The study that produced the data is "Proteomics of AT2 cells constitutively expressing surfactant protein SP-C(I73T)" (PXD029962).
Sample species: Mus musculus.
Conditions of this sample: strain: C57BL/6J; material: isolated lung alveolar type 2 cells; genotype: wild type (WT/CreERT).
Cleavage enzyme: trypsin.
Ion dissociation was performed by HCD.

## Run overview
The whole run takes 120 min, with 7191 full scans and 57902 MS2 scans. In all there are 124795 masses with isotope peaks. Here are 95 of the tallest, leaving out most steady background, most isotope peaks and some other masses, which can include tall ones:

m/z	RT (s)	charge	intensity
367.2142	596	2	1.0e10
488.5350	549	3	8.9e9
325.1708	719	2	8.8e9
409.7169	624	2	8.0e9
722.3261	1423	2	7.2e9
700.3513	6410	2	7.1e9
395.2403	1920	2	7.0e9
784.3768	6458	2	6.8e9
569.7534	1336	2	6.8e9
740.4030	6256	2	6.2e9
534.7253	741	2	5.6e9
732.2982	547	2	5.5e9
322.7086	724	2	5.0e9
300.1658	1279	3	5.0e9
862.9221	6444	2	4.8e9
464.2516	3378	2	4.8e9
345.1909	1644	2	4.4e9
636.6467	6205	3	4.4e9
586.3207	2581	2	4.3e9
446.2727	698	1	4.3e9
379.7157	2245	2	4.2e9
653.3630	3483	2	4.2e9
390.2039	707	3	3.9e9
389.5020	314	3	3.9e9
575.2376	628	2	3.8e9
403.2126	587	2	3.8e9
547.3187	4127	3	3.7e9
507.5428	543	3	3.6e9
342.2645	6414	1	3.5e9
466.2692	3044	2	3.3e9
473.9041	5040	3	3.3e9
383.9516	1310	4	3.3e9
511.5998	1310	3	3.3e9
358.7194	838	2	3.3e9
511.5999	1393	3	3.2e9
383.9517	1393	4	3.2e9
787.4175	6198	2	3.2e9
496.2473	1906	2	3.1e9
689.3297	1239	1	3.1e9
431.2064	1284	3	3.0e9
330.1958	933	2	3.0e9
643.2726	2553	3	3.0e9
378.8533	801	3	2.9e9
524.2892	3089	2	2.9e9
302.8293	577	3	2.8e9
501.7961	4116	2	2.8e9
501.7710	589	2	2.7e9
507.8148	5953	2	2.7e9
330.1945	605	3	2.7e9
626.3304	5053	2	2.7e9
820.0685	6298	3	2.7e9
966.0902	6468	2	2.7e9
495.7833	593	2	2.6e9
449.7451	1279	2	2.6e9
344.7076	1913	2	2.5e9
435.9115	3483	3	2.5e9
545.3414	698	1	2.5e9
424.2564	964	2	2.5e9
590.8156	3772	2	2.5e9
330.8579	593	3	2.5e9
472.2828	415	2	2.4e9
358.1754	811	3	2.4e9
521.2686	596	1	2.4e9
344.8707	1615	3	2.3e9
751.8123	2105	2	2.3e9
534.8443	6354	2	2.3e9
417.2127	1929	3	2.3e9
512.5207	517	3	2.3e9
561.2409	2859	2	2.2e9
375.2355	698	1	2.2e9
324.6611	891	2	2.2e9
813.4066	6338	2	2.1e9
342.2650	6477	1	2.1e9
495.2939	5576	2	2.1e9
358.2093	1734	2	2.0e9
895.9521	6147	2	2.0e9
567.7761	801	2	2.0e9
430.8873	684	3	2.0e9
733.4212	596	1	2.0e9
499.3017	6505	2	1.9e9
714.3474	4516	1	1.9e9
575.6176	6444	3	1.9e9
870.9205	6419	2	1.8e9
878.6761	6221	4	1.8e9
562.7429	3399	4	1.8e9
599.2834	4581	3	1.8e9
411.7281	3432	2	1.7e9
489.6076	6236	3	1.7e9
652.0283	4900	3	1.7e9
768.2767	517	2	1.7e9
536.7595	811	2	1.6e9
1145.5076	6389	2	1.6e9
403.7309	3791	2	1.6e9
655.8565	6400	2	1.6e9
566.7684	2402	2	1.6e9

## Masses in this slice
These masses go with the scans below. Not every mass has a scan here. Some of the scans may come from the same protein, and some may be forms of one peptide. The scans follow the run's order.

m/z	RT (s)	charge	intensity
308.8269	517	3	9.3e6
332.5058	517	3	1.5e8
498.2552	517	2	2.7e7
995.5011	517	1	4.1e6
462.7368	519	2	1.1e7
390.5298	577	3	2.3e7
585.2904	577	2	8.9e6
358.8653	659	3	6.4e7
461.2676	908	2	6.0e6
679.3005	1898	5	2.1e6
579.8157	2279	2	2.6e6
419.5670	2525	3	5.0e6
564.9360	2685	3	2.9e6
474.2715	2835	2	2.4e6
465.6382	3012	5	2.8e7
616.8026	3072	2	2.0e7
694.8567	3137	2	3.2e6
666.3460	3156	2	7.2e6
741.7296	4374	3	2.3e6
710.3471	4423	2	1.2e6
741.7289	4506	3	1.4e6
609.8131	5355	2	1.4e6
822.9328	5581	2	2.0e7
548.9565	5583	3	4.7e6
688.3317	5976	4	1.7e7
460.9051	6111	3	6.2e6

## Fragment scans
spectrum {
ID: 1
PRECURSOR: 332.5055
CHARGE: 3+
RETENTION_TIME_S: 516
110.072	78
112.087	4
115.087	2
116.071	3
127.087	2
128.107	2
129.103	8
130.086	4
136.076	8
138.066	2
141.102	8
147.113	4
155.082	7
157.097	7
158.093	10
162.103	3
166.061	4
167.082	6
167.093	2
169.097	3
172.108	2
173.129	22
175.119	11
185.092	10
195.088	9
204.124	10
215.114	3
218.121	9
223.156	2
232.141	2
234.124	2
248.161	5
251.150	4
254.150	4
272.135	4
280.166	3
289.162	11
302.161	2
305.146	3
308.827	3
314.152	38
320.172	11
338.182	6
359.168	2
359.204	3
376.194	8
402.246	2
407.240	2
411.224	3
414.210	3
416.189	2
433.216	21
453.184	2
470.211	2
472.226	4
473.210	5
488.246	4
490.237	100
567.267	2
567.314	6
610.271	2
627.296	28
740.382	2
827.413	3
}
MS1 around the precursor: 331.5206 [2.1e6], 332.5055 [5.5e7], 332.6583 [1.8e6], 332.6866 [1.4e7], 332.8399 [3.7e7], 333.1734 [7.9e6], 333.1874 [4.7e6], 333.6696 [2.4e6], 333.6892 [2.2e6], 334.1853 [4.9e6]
Plausible peptides:
1. APSIHGGSGGR, probability 99%
Ions assigned:
* 175.119 = y1
* 232.141 = y2
* 289.162 = y3
* 376.194 = y4
* 433.216 = y5
* 490.237 = y6
* 627.296 = y7
* 314.152 = y7^2
* 740.382 = y8
* 827.413 = y9
* 414.210 = y9^2
* 308.827 = y10^3
* 169.097 = b2
* 158.093 = y1-NH3
* 215.114 = y2-NH3
* 272.135 = y3-NH3
* 359.168 = y4-NH3
* 416.189 = y5-NH3
* 472.226 = y6-H2O
* 473.210 = y6-NH3
* 610.271 = y7-NH3
* 305.146 = y7-H2O^2
* 141.102 = a2
* 157.097 = internal PS-CO
* 167.082 = internal PS-H2O
* 167.093 = internal HG-CO
* 185.092 = internal PS
* 195.088 = internal HG
* 223.156 = internal IH-CO
* 251.150 = internal IH
* 320.172 = internal SIH-H2O
* 338.182 = internal SIH
* 110.072 = imm(H)
* 112.087 = imm(R-NH3)

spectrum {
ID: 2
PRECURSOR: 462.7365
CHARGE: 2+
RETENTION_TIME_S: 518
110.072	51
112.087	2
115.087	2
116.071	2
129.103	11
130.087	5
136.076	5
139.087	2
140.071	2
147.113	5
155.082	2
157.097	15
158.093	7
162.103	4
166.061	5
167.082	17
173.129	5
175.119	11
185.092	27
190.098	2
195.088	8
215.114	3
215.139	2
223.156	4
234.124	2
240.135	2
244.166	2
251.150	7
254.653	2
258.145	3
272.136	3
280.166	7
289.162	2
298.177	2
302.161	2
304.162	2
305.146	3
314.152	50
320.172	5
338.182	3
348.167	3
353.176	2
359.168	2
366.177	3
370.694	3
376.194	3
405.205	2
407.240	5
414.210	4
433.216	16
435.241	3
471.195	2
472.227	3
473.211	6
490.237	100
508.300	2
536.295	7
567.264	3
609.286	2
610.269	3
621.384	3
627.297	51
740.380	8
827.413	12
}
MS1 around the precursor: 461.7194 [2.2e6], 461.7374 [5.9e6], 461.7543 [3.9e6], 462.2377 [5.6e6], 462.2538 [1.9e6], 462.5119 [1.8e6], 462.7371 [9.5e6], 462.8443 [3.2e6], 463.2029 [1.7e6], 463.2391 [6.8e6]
Compared with scan 1, the neutral mass is about 71.04 Da lighter. The two peak together, so the shorter may have broken off the longer in the ion source. Shared peaks include that scan's y4, y5, y6, y7, y7^2, y8, y9 and y9^2.
Plausible peptides:
1. PSIHGGSGGR, probability 99%
Ions assigned:
* 175.119 = y1
* 289.162 = y3
* 376.194 = y4
* 433.216 = y5
* 490.237 = y6
* 627.297 = y7
* 314.152 = y7^2
* 740.380 = y8
* 370.694 = y8^2
* 827.413 = y9
* 414.210 = y9^2
* 185.092 = b2
* 298.177 = b3
* 158.093 = y1-NH3
* 215.114 = y2-NH3
* 272.136 = y3-NH3
* 359.168 = y4-NH3
* 472.227 = y6-H2O
* 473.211 = y6-NH3
* 609.286 = y7-H2O
* 610.269 = y7-NH3
* 305.146 = y7-H2O^2
* 405.205 = y9-H2O^2
* 167.082 = b2-H2O
* 280.166 = b3-H2O
* 157.097 = a2
* 195.088 = internal HG
* 223.156 = internal IH-CO
* 251.150 = internal IH
* 320.172 = internal SIH-H2O
* 338.182 = internal SIH
* 110.072 = imm(H)
* 112.087 = imm(R-NH3)

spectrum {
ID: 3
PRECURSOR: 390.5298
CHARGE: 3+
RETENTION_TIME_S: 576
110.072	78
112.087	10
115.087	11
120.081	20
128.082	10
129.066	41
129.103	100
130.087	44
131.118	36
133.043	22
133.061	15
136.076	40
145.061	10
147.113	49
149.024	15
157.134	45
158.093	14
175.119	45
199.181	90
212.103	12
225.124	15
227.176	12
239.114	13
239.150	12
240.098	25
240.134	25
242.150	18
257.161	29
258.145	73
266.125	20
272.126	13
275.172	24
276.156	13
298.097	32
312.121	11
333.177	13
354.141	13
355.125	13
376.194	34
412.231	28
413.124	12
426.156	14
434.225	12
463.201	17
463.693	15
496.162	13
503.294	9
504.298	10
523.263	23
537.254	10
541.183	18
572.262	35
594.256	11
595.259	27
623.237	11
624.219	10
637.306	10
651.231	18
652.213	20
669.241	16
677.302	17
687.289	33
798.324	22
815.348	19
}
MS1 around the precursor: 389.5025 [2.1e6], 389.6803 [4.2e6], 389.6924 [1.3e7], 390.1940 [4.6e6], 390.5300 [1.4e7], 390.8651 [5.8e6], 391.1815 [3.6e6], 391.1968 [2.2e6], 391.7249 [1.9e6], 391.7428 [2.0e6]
Plausible peptides:
1. LLQQDC[+57.0215]HQK, probability 99%
Ions assigned:
* 147.113 = y1
* 275.172 = y2
* 412.231 = y3
* 572.262 = y4
* 687.289 = y5
* 815.348 = y6
* 227.176 = b2
* 129.103 = y1-H2O
* 130.087 = y1-NH3
* 257.161 = y2-H2O
* 258.145 = y2-NH3
* 798.324 = y6-NH3
* 463.201 = y7-H2O^2
* 463.693 = y7-NH3^2
* 199.181 = a2
* 413.124 = internal DC[+57.0215]H
* 426.156 = internal C[+57.0215]HQ
* 541.183 = internal QDC[+57.0215]H
* 110.072 = imm(H)
* 133.043 = imm(C(cam))

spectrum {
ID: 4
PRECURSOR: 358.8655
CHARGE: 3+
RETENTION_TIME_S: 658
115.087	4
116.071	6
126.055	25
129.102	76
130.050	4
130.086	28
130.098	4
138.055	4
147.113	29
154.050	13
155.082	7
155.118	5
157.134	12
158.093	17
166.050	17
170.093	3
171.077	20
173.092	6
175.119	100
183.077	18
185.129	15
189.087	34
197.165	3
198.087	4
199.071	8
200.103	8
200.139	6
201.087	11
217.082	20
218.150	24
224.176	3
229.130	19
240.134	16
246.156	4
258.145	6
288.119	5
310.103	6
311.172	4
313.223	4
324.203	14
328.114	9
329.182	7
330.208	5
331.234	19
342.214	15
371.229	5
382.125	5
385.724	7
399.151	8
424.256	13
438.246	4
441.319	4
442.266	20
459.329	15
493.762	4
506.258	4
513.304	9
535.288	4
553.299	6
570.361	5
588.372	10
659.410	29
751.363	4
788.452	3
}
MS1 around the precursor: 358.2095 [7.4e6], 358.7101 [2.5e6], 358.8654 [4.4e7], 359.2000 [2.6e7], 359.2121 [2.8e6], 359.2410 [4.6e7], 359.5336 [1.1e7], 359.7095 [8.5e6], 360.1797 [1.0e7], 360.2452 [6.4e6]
Plausible peptides:
1. AQSEAEKLAK, probability 99%
Ions assigned:
* 147.113 = y1
* 218.150 = y2
* 331.234 = y3
* 459.329 = y4
* 588.372 = y5
* 659.410 = y6
* 330.208 = y6^2
* 788.452 = y7
* 438.246 = y8^2
* 200.103 = b2
* 129.102 = y1-H2O
* 130.086 = y1-NH3
* 200.139 = y2-H2O
* 313.223 = y3-H2O
* 441.319 = y4-H2O
* 570.361 = y5-H2O
* 385.724 = y7-H2O^2
* 493.762 = y9-NH3^2
* 183.077 = b2-NH3
* 399.151 = b4-NH3
* 288.119 = internal SEA
* 311.172 = internal AEK-H2O
* 329.182 = internal AEK
* 371.229 = internal EKL
* 442.266 = internal AEKL

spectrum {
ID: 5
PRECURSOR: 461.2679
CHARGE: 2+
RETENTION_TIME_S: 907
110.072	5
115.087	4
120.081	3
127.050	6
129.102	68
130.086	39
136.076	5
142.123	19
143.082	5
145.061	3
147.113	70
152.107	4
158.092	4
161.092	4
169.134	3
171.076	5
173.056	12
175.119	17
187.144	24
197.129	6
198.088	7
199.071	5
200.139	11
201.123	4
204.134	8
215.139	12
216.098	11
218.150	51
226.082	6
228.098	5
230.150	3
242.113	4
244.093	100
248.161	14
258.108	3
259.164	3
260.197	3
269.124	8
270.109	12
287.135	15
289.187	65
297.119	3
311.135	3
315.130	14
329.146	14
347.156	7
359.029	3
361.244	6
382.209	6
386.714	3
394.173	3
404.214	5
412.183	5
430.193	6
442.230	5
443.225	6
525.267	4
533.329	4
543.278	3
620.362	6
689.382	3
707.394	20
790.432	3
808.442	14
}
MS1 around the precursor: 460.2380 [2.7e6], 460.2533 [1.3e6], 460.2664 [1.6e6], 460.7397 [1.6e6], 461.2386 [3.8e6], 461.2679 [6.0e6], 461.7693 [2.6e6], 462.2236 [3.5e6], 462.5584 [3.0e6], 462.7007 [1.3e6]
Plausible peptides:
1. ITSSATITK, probability 99%
Ions assigned:
* 147.113 = y1
* 248.161 = y2
* 361.244 = y3
* 533.329 = y5
* 620.362 = y6
* 707.394 = y7
* 808.442 = y8
* 215.139 = b2
* 129.102 = y1-H2O
* 130.086 = y1-NH3
* 230.150 = y2-H2O
* 689.382 = y7-H2O
* 790.432 = y8-H2O
* 197.129 = b2-H2O
* 442.230 = b5-H2O
* 543.278 = b6-H2O
* 187.144 = a2
* 347.156 = internal TSSA

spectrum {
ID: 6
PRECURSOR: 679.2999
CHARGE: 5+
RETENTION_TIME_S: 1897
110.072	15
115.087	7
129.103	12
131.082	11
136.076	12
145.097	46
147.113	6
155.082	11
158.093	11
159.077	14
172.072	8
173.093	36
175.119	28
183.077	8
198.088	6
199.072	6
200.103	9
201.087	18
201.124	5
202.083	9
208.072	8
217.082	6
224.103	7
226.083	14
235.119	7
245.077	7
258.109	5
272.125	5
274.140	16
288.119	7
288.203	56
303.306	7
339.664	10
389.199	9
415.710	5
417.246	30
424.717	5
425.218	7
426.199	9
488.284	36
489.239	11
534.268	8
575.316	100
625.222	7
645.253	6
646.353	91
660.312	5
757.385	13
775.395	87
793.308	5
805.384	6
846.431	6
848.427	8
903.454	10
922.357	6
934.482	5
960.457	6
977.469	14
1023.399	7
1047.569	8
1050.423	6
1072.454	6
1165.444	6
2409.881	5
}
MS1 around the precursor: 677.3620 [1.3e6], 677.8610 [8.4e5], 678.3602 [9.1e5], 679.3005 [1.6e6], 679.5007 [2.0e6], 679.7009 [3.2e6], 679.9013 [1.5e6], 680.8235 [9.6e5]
Plausible peptides: unknown

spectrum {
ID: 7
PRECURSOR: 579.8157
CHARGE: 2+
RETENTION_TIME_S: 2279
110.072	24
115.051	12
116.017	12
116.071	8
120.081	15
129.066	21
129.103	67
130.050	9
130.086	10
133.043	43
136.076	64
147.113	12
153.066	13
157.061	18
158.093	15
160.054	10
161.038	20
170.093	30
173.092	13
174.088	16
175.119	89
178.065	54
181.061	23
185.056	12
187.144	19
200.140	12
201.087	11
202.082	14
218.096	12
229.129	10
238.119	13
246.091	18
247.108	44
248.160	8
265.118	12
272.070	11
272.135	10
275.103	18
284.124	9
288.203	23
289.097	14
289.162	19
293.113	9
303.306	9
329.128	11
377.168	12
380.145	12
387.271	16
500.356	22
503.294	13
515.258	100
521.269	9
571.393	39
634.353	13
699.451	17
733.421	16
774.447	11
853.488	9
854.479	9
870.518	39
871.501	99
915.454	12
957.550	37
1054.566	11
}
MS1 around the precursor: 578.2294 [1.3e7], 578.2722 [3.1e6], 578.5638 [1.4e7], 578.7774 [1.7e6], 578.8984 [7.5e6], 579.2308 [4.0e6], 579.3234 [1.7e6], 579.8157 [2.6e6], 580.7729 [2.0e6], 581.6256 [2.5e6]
Plausible peptides:
1. NSSGNQALVLR, probability 99%
Ions assigned:
* 175.119 = y1
* 288.203 = y2
* 387.271 = y3
* 500.356 = y4
* 571.393 = y5
* 699.451 = y6
* 870.518 = y8
* 957.550 = y9
* 202.082 = b2
* 158.093 = y1-NH3
* 853.488 = y8-NH3
* 185.056 = b2-NH3
* 174.088 = a2

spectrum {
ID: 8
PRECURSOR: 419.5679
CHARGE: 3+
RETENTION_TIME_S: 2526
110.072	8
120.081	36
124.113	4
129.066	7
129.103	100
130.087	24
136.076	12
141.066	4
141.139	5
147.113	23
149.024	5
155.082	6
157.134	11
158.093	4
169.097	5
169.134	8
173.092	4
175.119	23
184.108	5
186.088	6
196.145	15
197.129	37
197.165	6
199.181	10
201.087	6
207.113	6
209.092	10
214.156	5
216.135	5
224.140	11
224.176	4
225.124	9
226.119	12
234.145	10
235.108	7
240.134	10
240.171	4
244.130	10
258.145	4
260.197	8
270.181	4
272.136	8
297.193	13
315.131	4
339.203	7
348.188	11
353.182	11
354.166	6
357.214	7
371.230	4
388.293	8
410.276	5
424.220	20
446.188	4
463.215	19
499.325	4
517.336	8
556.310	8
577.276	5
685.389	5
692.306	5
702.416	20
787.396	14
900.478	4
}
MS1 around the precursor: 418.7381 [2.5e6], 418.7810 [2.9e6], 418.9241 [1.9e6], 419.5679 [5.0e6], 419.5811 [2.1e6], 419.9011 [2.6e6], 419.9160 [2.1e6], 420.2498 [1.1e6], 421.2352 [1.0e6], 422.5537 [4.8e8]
Plausible peptides:
1. DKILGAT[-18.0106]IDNSK, probability 85%
Ions assigned:
* 147.113 = y1
* 234.145 = y2
* 348.188 = y3
* 463.215 = y4
* 787.396 = y8
* 900.478 = y9
* 244.130 = b2
* 357.214 = b3
* 129.103 = y1-H2O
* 130.087 = y1-NH3
* 446.188 = y4-NH3
* 226.119 = b2-H2O
* 339.203 = b3-H2O
* 216.135 = a2

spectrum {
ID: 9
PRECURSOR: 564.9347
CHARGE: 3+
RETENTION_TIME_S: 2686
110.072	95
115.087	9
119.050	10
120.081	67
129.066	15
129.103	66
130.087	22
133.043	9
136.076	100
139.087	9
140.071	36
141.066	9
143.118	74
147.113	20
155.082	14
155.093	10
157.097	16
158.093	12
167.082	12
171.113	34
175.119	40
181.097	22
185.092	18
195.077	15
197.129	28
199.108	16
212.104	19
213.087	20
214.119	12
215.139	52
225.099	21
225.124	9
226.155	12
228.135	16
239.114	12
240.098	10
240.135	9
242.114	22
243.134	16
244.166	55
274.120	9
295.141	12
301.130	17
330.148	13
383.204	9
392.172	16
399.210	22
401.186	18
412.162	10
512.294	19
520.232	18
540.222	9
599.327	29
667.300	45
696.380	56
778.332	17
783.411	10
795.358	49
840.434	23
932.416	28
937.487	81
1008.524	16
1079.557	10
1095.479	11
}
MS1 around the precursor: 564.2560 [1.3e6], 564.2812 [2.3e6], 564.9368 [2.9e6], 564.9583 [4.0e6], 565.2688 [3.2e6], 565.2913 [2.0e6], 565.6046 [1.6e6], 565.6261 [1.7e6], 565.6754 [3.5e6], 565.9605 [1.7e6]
Plausible peptides:
1. ELVQQYHQFQC[+57.0215]GR, probability 99%
Ions assigned:
* 175.119 = y1
* 392.172 = y3
* 520.232 = y4
* 667.300 = y5
* 795.358 = y6
* 932.416 = y7
* 1095.479 = y8
* 243.134 = b2
* 158.093 = y1-NH3
* 778.332 = y6-NH3
* 225.124 = b2-H2O
* 215.139 = a2
* 110.072 = imm(H)
* 120.081 = imm(F)
* 133.043 = imm(C(cam))
* 136.076 = imm(Y)
Probable second peptide in the scan: AVNPTMAAPGSPSLSHR, charge 3, m/z 564.96; its peaks: b2 171.113, y3 399.210, y4 512.294, y5 599.327, y6 696.380, y7 783.411, y8 840.434, y9 937.487, y10 1008.524, y11 1079.557

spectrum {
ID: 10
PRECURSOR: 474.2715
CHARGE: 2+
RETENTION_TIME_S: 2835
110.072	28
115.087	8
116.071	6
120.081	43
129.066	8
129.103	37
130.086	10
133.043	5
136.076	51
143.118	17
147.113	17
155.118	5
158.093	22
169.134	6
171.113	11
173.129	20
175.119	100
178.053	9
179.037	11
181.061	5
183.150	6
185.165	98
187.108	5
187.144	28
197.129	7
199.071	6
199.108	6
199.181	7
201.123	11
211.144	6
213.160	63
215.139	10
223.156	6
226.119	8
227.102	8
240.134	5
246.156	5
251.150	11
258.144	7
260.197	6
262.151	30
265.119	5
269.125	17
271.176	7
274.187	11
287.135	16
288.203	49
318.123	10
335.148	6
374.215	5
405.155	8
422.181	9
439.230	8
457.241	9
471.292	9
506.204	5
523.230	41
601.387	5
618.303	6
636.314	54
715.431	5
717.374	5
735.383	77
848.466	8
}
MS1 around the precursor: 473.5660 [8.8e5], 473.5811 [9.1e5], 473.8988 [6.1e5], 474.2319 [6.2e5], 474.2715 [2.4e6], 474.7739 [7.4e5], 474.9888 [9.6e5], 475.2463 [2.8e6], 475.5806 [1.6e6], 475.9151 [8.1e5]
Plausible peptides:
1. VLVLTSC[+57.0215]R, probability 99%
Ions assigned:
* 175.119 = y1
* 335.148 = y2
* 422.181 = y3
* 523.230 = y4
* 636.314 = y5
* 735.383 = y6
* 848.466 = y7
* 213.160 = b2
* 158.093 = y1-NH3
* 318.123 = y2-NH3
* 405.155 = y3-NH3
* 506.204 = y4-NH3
* 618.303 = y5-H2O
* 717.374 = y6-H2O
* 185.165 = a2
* 187.144 = internal LT-CO
* 197.129 = internal LT-H2O
* 215.139 = internal LT
* 133.043 = imm(C(cam))

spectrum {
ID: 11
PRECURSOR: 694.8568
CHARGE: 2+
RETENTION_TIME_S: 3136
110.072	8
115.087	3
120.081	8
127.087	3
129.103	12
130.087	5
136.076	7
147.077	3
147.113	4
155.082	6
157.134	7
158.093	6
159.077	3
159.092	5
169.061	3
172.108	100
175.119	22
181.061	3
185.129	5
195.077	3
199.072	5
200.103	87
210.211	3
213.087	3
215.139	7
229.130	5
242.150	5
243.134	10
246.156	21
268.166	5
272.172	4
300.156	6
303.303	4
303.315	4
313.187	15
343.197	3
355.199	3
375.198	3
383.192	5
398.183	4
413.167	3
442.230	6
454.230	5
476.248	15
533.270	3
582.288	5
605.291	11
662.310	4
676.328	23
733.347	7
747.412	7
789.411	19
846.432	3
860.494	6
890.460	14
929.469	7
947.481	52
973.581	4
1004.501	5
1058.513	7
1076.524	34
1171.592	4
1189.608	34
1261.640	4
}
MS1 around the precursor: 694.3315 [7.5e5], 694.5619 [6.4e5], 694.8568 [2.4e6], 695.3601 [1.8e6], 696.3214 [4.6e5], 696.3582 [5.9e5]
Plausible peptides:
1. [+57.0215]-AALEGTLAETEAR, probability 70%
Ions assigned:
* 175.119 = y1
* 246.156 = y2
* 375.198 = y3
* 476.248 = y4
* 605.291 = y5
* 676.328 = y6
* 789.411 = y7
* 890.460 = y8
* 947.481 = y9
* 1076.524 = y10
* 1189.608 = y11
* 200.103 = b2
* 313.187 = b3
* 442.230 = b4
* 158.093 = y1-NH3
* 229.130 = y2-NH3
* 929.469 = y9-H2O
* 1058.513 = y10-H2O
* 1171.592 = y11-H2O
* 582.288 = b6-H2O
* 172.108 = a2
* 157.134 = internal AL-CO
* 159.077 = internal GT
* 185.129 = internal AL
* 215.139 = internal TL
* 243.134 = internal LE
* 300.156 = internal LEG
* 343.197 = internal GTLA

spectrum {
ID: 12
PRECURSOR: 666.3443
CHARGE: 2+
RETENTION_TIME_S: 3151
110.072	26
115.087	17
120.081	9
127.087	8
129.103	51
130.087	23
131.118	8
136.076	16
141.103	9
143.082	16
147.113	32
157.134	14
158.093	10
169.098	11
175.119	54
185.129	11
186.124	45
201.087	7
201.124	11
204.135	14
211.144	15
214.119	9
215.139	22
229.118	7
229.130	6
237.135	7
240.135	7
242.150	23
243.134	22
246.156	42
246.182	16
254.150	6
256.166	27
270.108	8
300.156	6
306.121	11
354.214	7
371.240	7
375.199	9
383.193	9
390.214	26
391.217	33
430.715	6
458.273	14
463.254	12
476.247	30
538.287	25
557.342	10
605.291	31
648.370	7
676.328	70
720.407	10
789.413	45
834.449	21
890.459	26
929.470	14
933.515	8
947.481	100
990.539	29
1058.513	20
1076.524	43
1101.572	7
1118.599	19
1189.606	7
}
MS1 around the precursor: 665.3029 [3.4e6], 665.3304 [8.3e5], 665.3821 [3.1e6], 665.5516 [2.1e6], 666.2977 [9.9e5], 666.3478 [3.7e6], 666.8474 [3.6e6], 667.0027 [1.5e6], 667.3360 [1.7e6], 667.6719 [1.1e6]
Plausible peptides:
1. AALEGTLAETEAR, probability 99%
Ions assigned:
* 175.119 = y1
* 246.156 = y2
* 375.199 = y3
* 476.247 = y4
* 605.291 = y5
* 676.328 = y6
* 789.413 = y7
* 890.459 = y8
* 947.481 = y9
* 1076.524 = y10
* 1189.606 = y11
* 143.082 = b2
* 256.166 = b3
* 158.093 = y1-NH3
* 229.130 = y2-NH3
* 929.470 = y9-H2O
* 1058.513 = y10-H2O
* 115.087 = a2
* 157.134 = internal AL-CO
* 185.129 = internal AL
* 201.087 = internal AE
* 215.139 = internal TL
* 243.134 = internal LE
* 300.156 = internal LEG

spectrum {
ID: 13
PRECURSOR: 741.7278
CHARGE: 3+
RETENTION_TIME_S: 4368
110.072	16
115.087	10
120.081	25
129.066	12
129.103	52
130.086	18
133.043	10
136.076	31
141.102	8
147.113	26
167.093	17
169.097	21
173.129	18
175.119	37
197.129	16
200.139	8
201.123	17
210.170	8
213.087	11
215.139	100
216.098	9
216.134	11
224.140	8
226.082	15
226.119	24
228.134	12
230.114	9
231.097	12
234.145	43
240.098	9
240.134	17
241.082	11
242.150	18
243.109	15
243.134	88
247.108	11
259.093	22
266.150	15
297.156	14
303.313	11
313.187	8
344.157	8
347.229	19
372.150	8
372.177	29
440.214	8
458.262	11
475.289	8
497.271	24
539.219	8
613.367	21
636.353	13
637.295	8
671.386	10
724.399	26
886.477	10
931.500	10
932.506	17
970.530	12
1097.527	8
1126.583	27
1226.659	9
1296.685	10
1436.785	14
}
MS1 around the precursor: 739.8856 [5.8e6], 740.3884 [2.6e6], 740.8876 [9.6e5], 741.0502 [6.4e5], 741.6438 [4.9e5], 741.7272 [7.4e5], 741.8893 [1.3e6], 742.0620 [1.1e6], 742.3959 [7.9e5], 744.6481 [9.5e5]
Plausible peptides:
1. IEELNTQVAVH[+57.0215]SEQIQISK, probability 75%
Ions assigned:
* 147.113 = y1
* 234.145 = y2
* 347.229 = y3
* 475.289 = y4
* 932.506 = y8
* 1126.583 = y9
* 1296.685 = y11
* 243.134 = b2
* 372.177 = b3
* 129.103 = y1-H2O
* 130.086 = y1-NH3
* 216.134 = y2-H2O
* 458.262 = y4-NH3
* 215.139 = a2
* 344.157 = internal NTQ
* 539.219 = internal H[+57.0215]SEQ
* 110.072 = imm(H)

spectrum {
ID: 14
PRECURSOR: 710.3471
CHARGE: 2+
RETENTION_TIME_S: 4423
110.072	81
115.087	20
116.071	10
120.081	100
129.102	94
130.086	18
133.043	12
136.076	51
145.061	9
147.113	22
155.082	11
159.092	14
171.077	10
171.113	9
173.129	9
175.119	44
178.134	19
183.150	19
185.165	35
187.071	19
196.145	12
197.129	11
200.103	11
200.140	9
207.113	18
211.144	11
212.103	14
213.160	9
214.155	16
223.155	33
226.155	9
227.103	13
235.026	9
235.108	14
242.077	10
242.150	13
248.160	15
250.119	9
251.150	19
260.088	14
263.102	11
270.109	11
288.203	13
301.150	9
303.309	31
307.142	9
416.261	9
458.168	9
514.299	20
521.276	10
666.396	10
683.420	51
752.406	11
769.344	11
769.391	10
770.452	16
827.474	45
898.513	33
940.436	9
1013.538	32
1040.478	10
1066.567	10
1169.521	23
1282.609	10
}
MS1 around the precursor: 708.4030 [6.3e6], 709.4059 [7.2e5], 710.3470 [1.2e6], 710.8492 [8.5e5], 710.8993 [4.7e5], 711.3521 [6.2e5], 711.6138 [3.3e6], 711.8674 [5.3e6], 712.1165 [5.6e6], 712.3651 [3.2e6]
Plausible peptides:
1. DGSFDAGSPGLQLR, probability 99%
Ions assigned:
* 175.119 = y1
* 288.203 = y2
* 416.261 = y3
* 683.420 = y6
* 770.452 = y7
* 827.474 = y8
* 898.513 = y9
* 1013.538 = y10
* 260.088 = b3
* 666.396 = y6-NH3
* 242.077 = b3-H2O
* 145.061 = a2
* 120.081 = imm(F)

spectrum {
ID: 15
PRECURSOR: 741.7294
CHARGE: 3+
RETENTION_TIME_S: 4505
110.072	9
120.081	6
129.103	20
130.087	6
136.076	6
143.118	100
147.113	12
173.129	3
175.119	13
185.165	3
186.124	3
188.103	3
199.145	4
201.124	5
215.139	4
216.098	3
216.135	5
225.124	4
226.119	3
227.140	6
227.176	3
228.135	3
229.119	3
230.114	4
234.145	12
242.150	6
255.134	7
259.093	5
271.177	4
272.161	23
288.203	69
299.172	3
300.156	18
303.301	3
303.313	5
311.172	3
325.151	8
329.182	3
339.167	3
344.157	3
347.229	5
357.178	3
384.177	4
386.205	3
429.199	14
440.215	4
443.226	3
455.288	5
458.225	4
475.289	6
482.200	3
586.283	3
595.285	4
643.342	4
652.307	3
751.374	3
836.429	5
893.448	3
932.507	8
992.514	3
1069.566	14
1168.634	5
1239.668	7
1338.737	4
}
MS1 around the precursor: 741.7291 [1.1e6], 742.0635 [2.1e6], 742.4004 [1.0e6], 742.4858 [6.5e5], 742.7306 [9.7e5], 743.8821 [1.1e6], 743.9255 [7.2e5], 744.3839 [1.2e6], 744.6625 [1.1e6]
Plausible peptides:
1. [+57.0215]-IEELNTQVAVHSEQIQISK, probability 70%
2. IE[+57.0215]ELNTQVAVHSEQIQISK, probability 5%
Localization is not certain.
Ions assigned (top candidate):
* 147.113 = y1
* 234.145 = y2
* 347.229 = y3
* 475.289 = y4
* 932.507 = y8
* 1069.566 = y9
* 1168.634 = y10
* 1239.668 = y11
* 1338.737 = y12
* 300.156 = b2
* 429.199 = b3
* 129.103 = y1-H2O
* 130.087 = y1-NH3
* 216.135 = y2-H2O
* 143.118 = a1
* 272.161 = a2
* 173.129 = internal IS-CO
* 188.103 = internal NT-CO
* 201.124 = internal IS
* 216.098 = internal NT
* 228.135 = internal LN
* 230.114 = internal TQ
* 242.150 = internal QI
* 259.093 = internal EE
* 299.172 = internal QVA
* 311.172 = internal LNT-H2O
* 329.182 = internal LNT
* 339.167 = internal ELN-H2O
* 344.157 = internal NTQ
* 357.178 = internal ELN
* 443.226 = internal NTQV
* 458.225 = internal ELNT
* 482.200 = internal HSEQ
* 110.072 = imm(H)

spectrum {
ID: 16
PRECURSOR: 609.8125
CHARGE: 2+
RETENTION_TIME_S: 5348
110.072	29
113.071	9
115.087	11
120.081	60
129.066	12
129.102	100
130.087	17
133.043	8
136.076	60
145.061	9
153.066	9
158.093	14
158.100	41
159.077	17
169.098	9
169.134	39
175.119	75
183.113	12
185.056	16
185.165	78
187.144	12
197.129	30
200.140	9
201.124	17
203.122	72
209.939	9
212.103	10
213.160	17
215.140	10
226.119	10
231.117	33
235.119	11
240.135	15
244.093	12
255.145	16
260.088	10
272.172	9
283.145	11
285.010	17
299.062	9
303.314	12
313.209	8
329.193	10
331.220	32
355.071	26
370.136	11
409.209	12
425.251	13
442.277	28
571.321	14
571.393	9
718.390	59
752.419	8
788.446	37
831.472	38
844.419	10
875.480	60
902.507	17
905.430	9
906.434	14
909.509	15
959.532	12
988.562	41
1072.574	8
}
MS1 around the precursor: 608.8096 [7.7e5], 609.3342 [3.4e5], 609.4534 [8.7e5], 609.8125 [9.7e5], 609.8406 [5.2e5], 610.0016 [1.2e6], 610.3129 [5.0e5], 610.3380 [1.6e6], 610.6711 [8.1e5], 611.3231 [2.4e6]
Plausible peptides:
1. GSDGAIFELGPR, probability 99%
Ions assigned:
* 175.119 = y1
* 272.172 = y2
* 329.193 = y3
* 442.277 = y4
* 571.321 = y5
* 718.390 = y6
* 831.472 = y7
* 902.507 = y8
* 959.532 = y9
* 145.061 = b2
* 260.088 = b3
* 158.093 = y1-NH3
* 255.145 = y2-NH3
* 425.251 = y4-NH3
* 370.136 = b5-H2O
* 244.093 = internal DGA
* 120.081 = imm(F)
Probable second peptide in the scan: MVLSGC[+57.0215]AIIVR, charge 2, m/z 609.84; its peaks: b2 231.117, y5 571.393, y7 788.446, y8 875.480, y9 988.562

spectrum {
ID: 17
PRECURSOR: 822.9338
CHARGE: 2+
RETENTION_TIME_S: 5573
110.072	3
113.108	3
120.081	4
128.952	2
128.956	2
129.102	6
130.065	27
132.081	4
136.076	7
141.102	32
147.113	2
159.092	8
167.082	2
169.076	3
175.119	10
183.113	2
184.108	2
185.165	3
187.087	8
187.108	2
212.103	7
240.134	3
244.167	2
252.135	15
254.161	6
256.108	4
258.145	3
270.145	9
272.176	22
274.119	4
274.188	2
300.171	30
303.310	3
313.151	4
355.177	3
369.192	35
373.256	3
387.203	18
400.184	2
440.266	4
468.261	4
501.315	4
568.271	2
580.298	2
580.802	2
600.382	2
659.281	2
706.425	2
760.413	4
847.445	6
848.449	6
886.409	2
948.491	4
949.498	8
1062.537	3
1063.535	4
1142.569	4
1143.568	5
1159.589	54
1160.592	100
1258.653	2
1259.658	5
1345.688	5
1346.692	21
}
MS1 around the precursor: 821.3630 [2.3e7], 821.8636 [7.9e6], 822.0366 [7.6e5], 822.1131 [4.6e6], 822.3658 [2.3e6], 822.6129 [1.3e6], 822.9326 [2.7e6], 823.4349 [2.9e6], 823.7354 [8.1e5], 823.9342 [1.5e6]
Plausible peptides:
1. IWSVPNTSC[+57.0215]VQVVR, probability 99%
Ions assigned:
* 175.119 = y1
* 274.188 = y2
* 373.256 = y3
* 501.315 = y4
* 600.382 = y5
* 760.413 = y6
* 847.445 = y7
* 948.491 = y8
* 1062.537 = y9
* 1159.589 = y10
* 580.298 = y10^2
* 1258.653 = y11
* 1345.688 = y12
* 300.171 = b2
* 387.203 = b3
* 1142.569 = y10-NH3
* 369.192 = b3-H2O
* 468.261 = b4-H2O
* 272.176 = a2
* 313.151 = internal PNT
* 400.184 = internal PNTS
* 659.281 = internal PNTSC[+57.0215]V
* 159.092 = imm(W)
* 580.802 = y10^2 M+1
* 848.449 = y7 M+1
* 1063.535 = y9 M+1
* 1143.568 = y10-NH3 M+1

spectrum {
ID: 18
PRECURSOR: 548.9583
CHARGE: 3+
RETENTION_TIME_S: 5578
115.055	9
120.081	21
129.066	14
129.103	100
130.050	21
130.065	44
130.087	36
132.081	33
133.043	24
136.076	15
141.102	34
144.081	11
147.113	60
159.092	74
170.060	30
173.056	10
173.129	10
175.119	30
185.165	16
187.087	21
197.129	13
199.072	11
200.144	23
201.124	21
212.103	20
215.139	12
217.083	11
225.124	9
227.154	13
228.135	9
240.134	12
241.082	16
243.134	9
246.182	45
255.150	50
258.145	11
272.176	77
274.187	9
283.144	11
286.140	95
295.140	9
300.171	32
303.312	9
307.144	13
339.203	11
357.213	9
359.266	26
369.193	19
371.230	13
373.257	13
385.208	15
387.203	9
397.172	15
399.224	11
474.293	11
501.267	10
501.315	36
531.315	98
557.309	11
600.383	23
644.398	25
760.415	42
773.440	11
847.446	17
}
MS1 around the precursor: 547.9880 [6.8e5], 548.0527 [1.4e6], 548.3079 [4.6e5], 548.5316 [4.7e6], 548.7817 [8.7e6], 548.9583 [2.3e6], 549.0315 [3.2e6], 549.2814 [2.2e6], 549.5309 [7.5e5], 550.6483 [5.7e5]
Same neutral mass as scan 17, in a different charge state and at about the same time. Recurring here: that scan's b3, y1, y2, y3, y4, y5, y6 and y7.
Plausible peptides:
1. IWSVPNTSC[+57.0215]VQVVR, probability 98%
Ions assigned:
* 175.119 = y1
* 274.187 = y2
* 373.257 = y3
* 501.315 = y4
* 600.383 = y5
* 760.415 = y6
* 847.446 = y7
* 300.171 = b2
* 387.203 = b3
* 369.193 = b3-H2O
* 272.176 = a2
* 133.043 = imm(C(cam))
* 159.092 = imm(W)

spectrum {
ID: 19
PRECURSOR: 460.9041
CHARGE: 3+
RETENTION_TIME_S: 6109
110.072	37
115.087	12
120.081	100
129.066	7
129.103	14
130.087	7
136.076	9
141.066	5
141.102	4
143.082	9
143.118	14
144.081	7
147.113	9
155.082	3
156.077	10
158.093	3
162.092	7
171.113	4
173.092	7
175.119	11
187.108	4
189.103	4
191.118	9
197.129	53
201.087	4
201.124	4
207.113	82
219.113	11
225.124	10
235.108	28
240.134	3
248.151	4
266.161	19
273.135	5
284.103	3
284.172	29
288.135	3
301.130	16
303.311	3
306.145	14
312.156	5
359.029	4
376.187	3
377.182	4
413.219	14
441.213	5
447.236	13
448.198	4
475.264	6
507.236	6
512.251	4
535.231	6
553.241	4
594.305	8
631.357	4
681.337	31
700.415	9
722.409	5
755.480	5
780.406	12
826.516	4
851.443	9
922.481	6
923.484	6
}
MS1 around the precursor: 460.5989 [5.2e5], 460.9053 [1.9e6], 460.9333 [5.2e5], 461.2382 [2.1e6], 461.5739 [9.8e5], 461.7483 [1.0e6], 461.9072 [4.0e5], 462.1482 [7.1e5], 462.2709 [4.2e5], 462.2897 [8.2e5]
Plausible peptides:
1. LDSAMQFLTAQR, probability 50%
Ions assigned:
* 175.119 = y1
* 475.264 = y4
* 158.093 = y1-NH3
* 201.124 = a2
* 120.081 = imm(F)

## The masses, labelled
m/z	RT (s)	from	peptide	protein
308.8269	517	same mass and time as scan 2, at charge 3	PSIHGGSGGR	Krt19 (or a close relative)
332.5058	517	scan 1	APSIHGGSGGR	Krt19 (or a close relative)
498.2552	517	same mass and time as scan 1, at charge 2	APSIHGGSGGR	Krt19 (or a close relative)
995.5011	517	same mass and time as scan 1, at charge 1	APSIHGGSGGR	Krt19 (or a close relative)
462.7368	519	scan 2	PSIHGGSGGR	Krt19 (or a close relative)
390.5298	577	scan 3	LLQQDC[+57.0215]HQK	Cd81
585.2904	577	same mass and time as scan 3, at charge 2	LLQQDC[+57.0215]HQK	Cd81
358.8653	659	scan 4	AQSEAEKLAK	Msn
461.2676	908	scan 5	ITSSATITK	Krt4 (or a close relative), a contaminant
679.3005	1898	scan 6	not assigned	-
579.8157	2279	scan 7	NSSGNQALVLR	Nphp4
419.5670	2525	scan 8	DKILGAT[-18.0106]IDNSK	Krt19 (or a close relative)
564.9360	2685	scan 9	ELVQQYHQFQC[+57.0215]GR	Babam2
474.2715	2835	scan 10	VLVLTSC[+57.0215]R	Carmil1
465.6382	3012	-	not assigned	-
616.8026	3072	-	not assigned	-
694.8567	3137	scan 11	[+57.0215]-AALEGTLAETEAR (uncertain)	Krt19 (or a close relative), if the peptide is right
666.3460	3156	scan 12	AALEGTLAETEAR	Krt19 (or a close relative)
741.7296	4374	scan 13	IEELNTQVAVH[+57.0215]SEQIQISK (uncertain)	Krt19 (or a close relative), if the peptide is right
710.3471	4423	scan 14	DGSFDAGSPGLQLR	Nphp4
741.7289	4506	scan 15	[+57.0215]-IEELNTQVAVHSEQIQISK (uncertain)	Krt19 (or a close relative), if the peptide is right
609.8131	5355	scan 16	GSDGAIFELGPR	Ppox
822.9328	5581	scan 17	IWSVPNTSC[+57.0215]VQVVR	Prpf19
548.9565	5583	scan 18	IWSVPNTSC[+57.0215]VQVVR	Prpf19
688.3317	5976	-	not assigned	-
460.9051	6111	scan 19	LDSAMQFLTAQR (uncertain)	Ppox, if the peptide is right

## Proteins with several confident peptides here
- Scans 1, 2, 8 and 12: 4 peptides of Keratin, type I cytoskeletal 19 (Krt19, P19001). These scans cover residues 33-43, 142-153 and 321-333 of its 403 residues. Scans 11, 13 and 15 may belong here too.
- Scans 7 and 14: 2 peptides of Nephrocystin-4 (Nphp4, P59240). These scans cover residues 331-341 and 708-721 of its 1425 residues.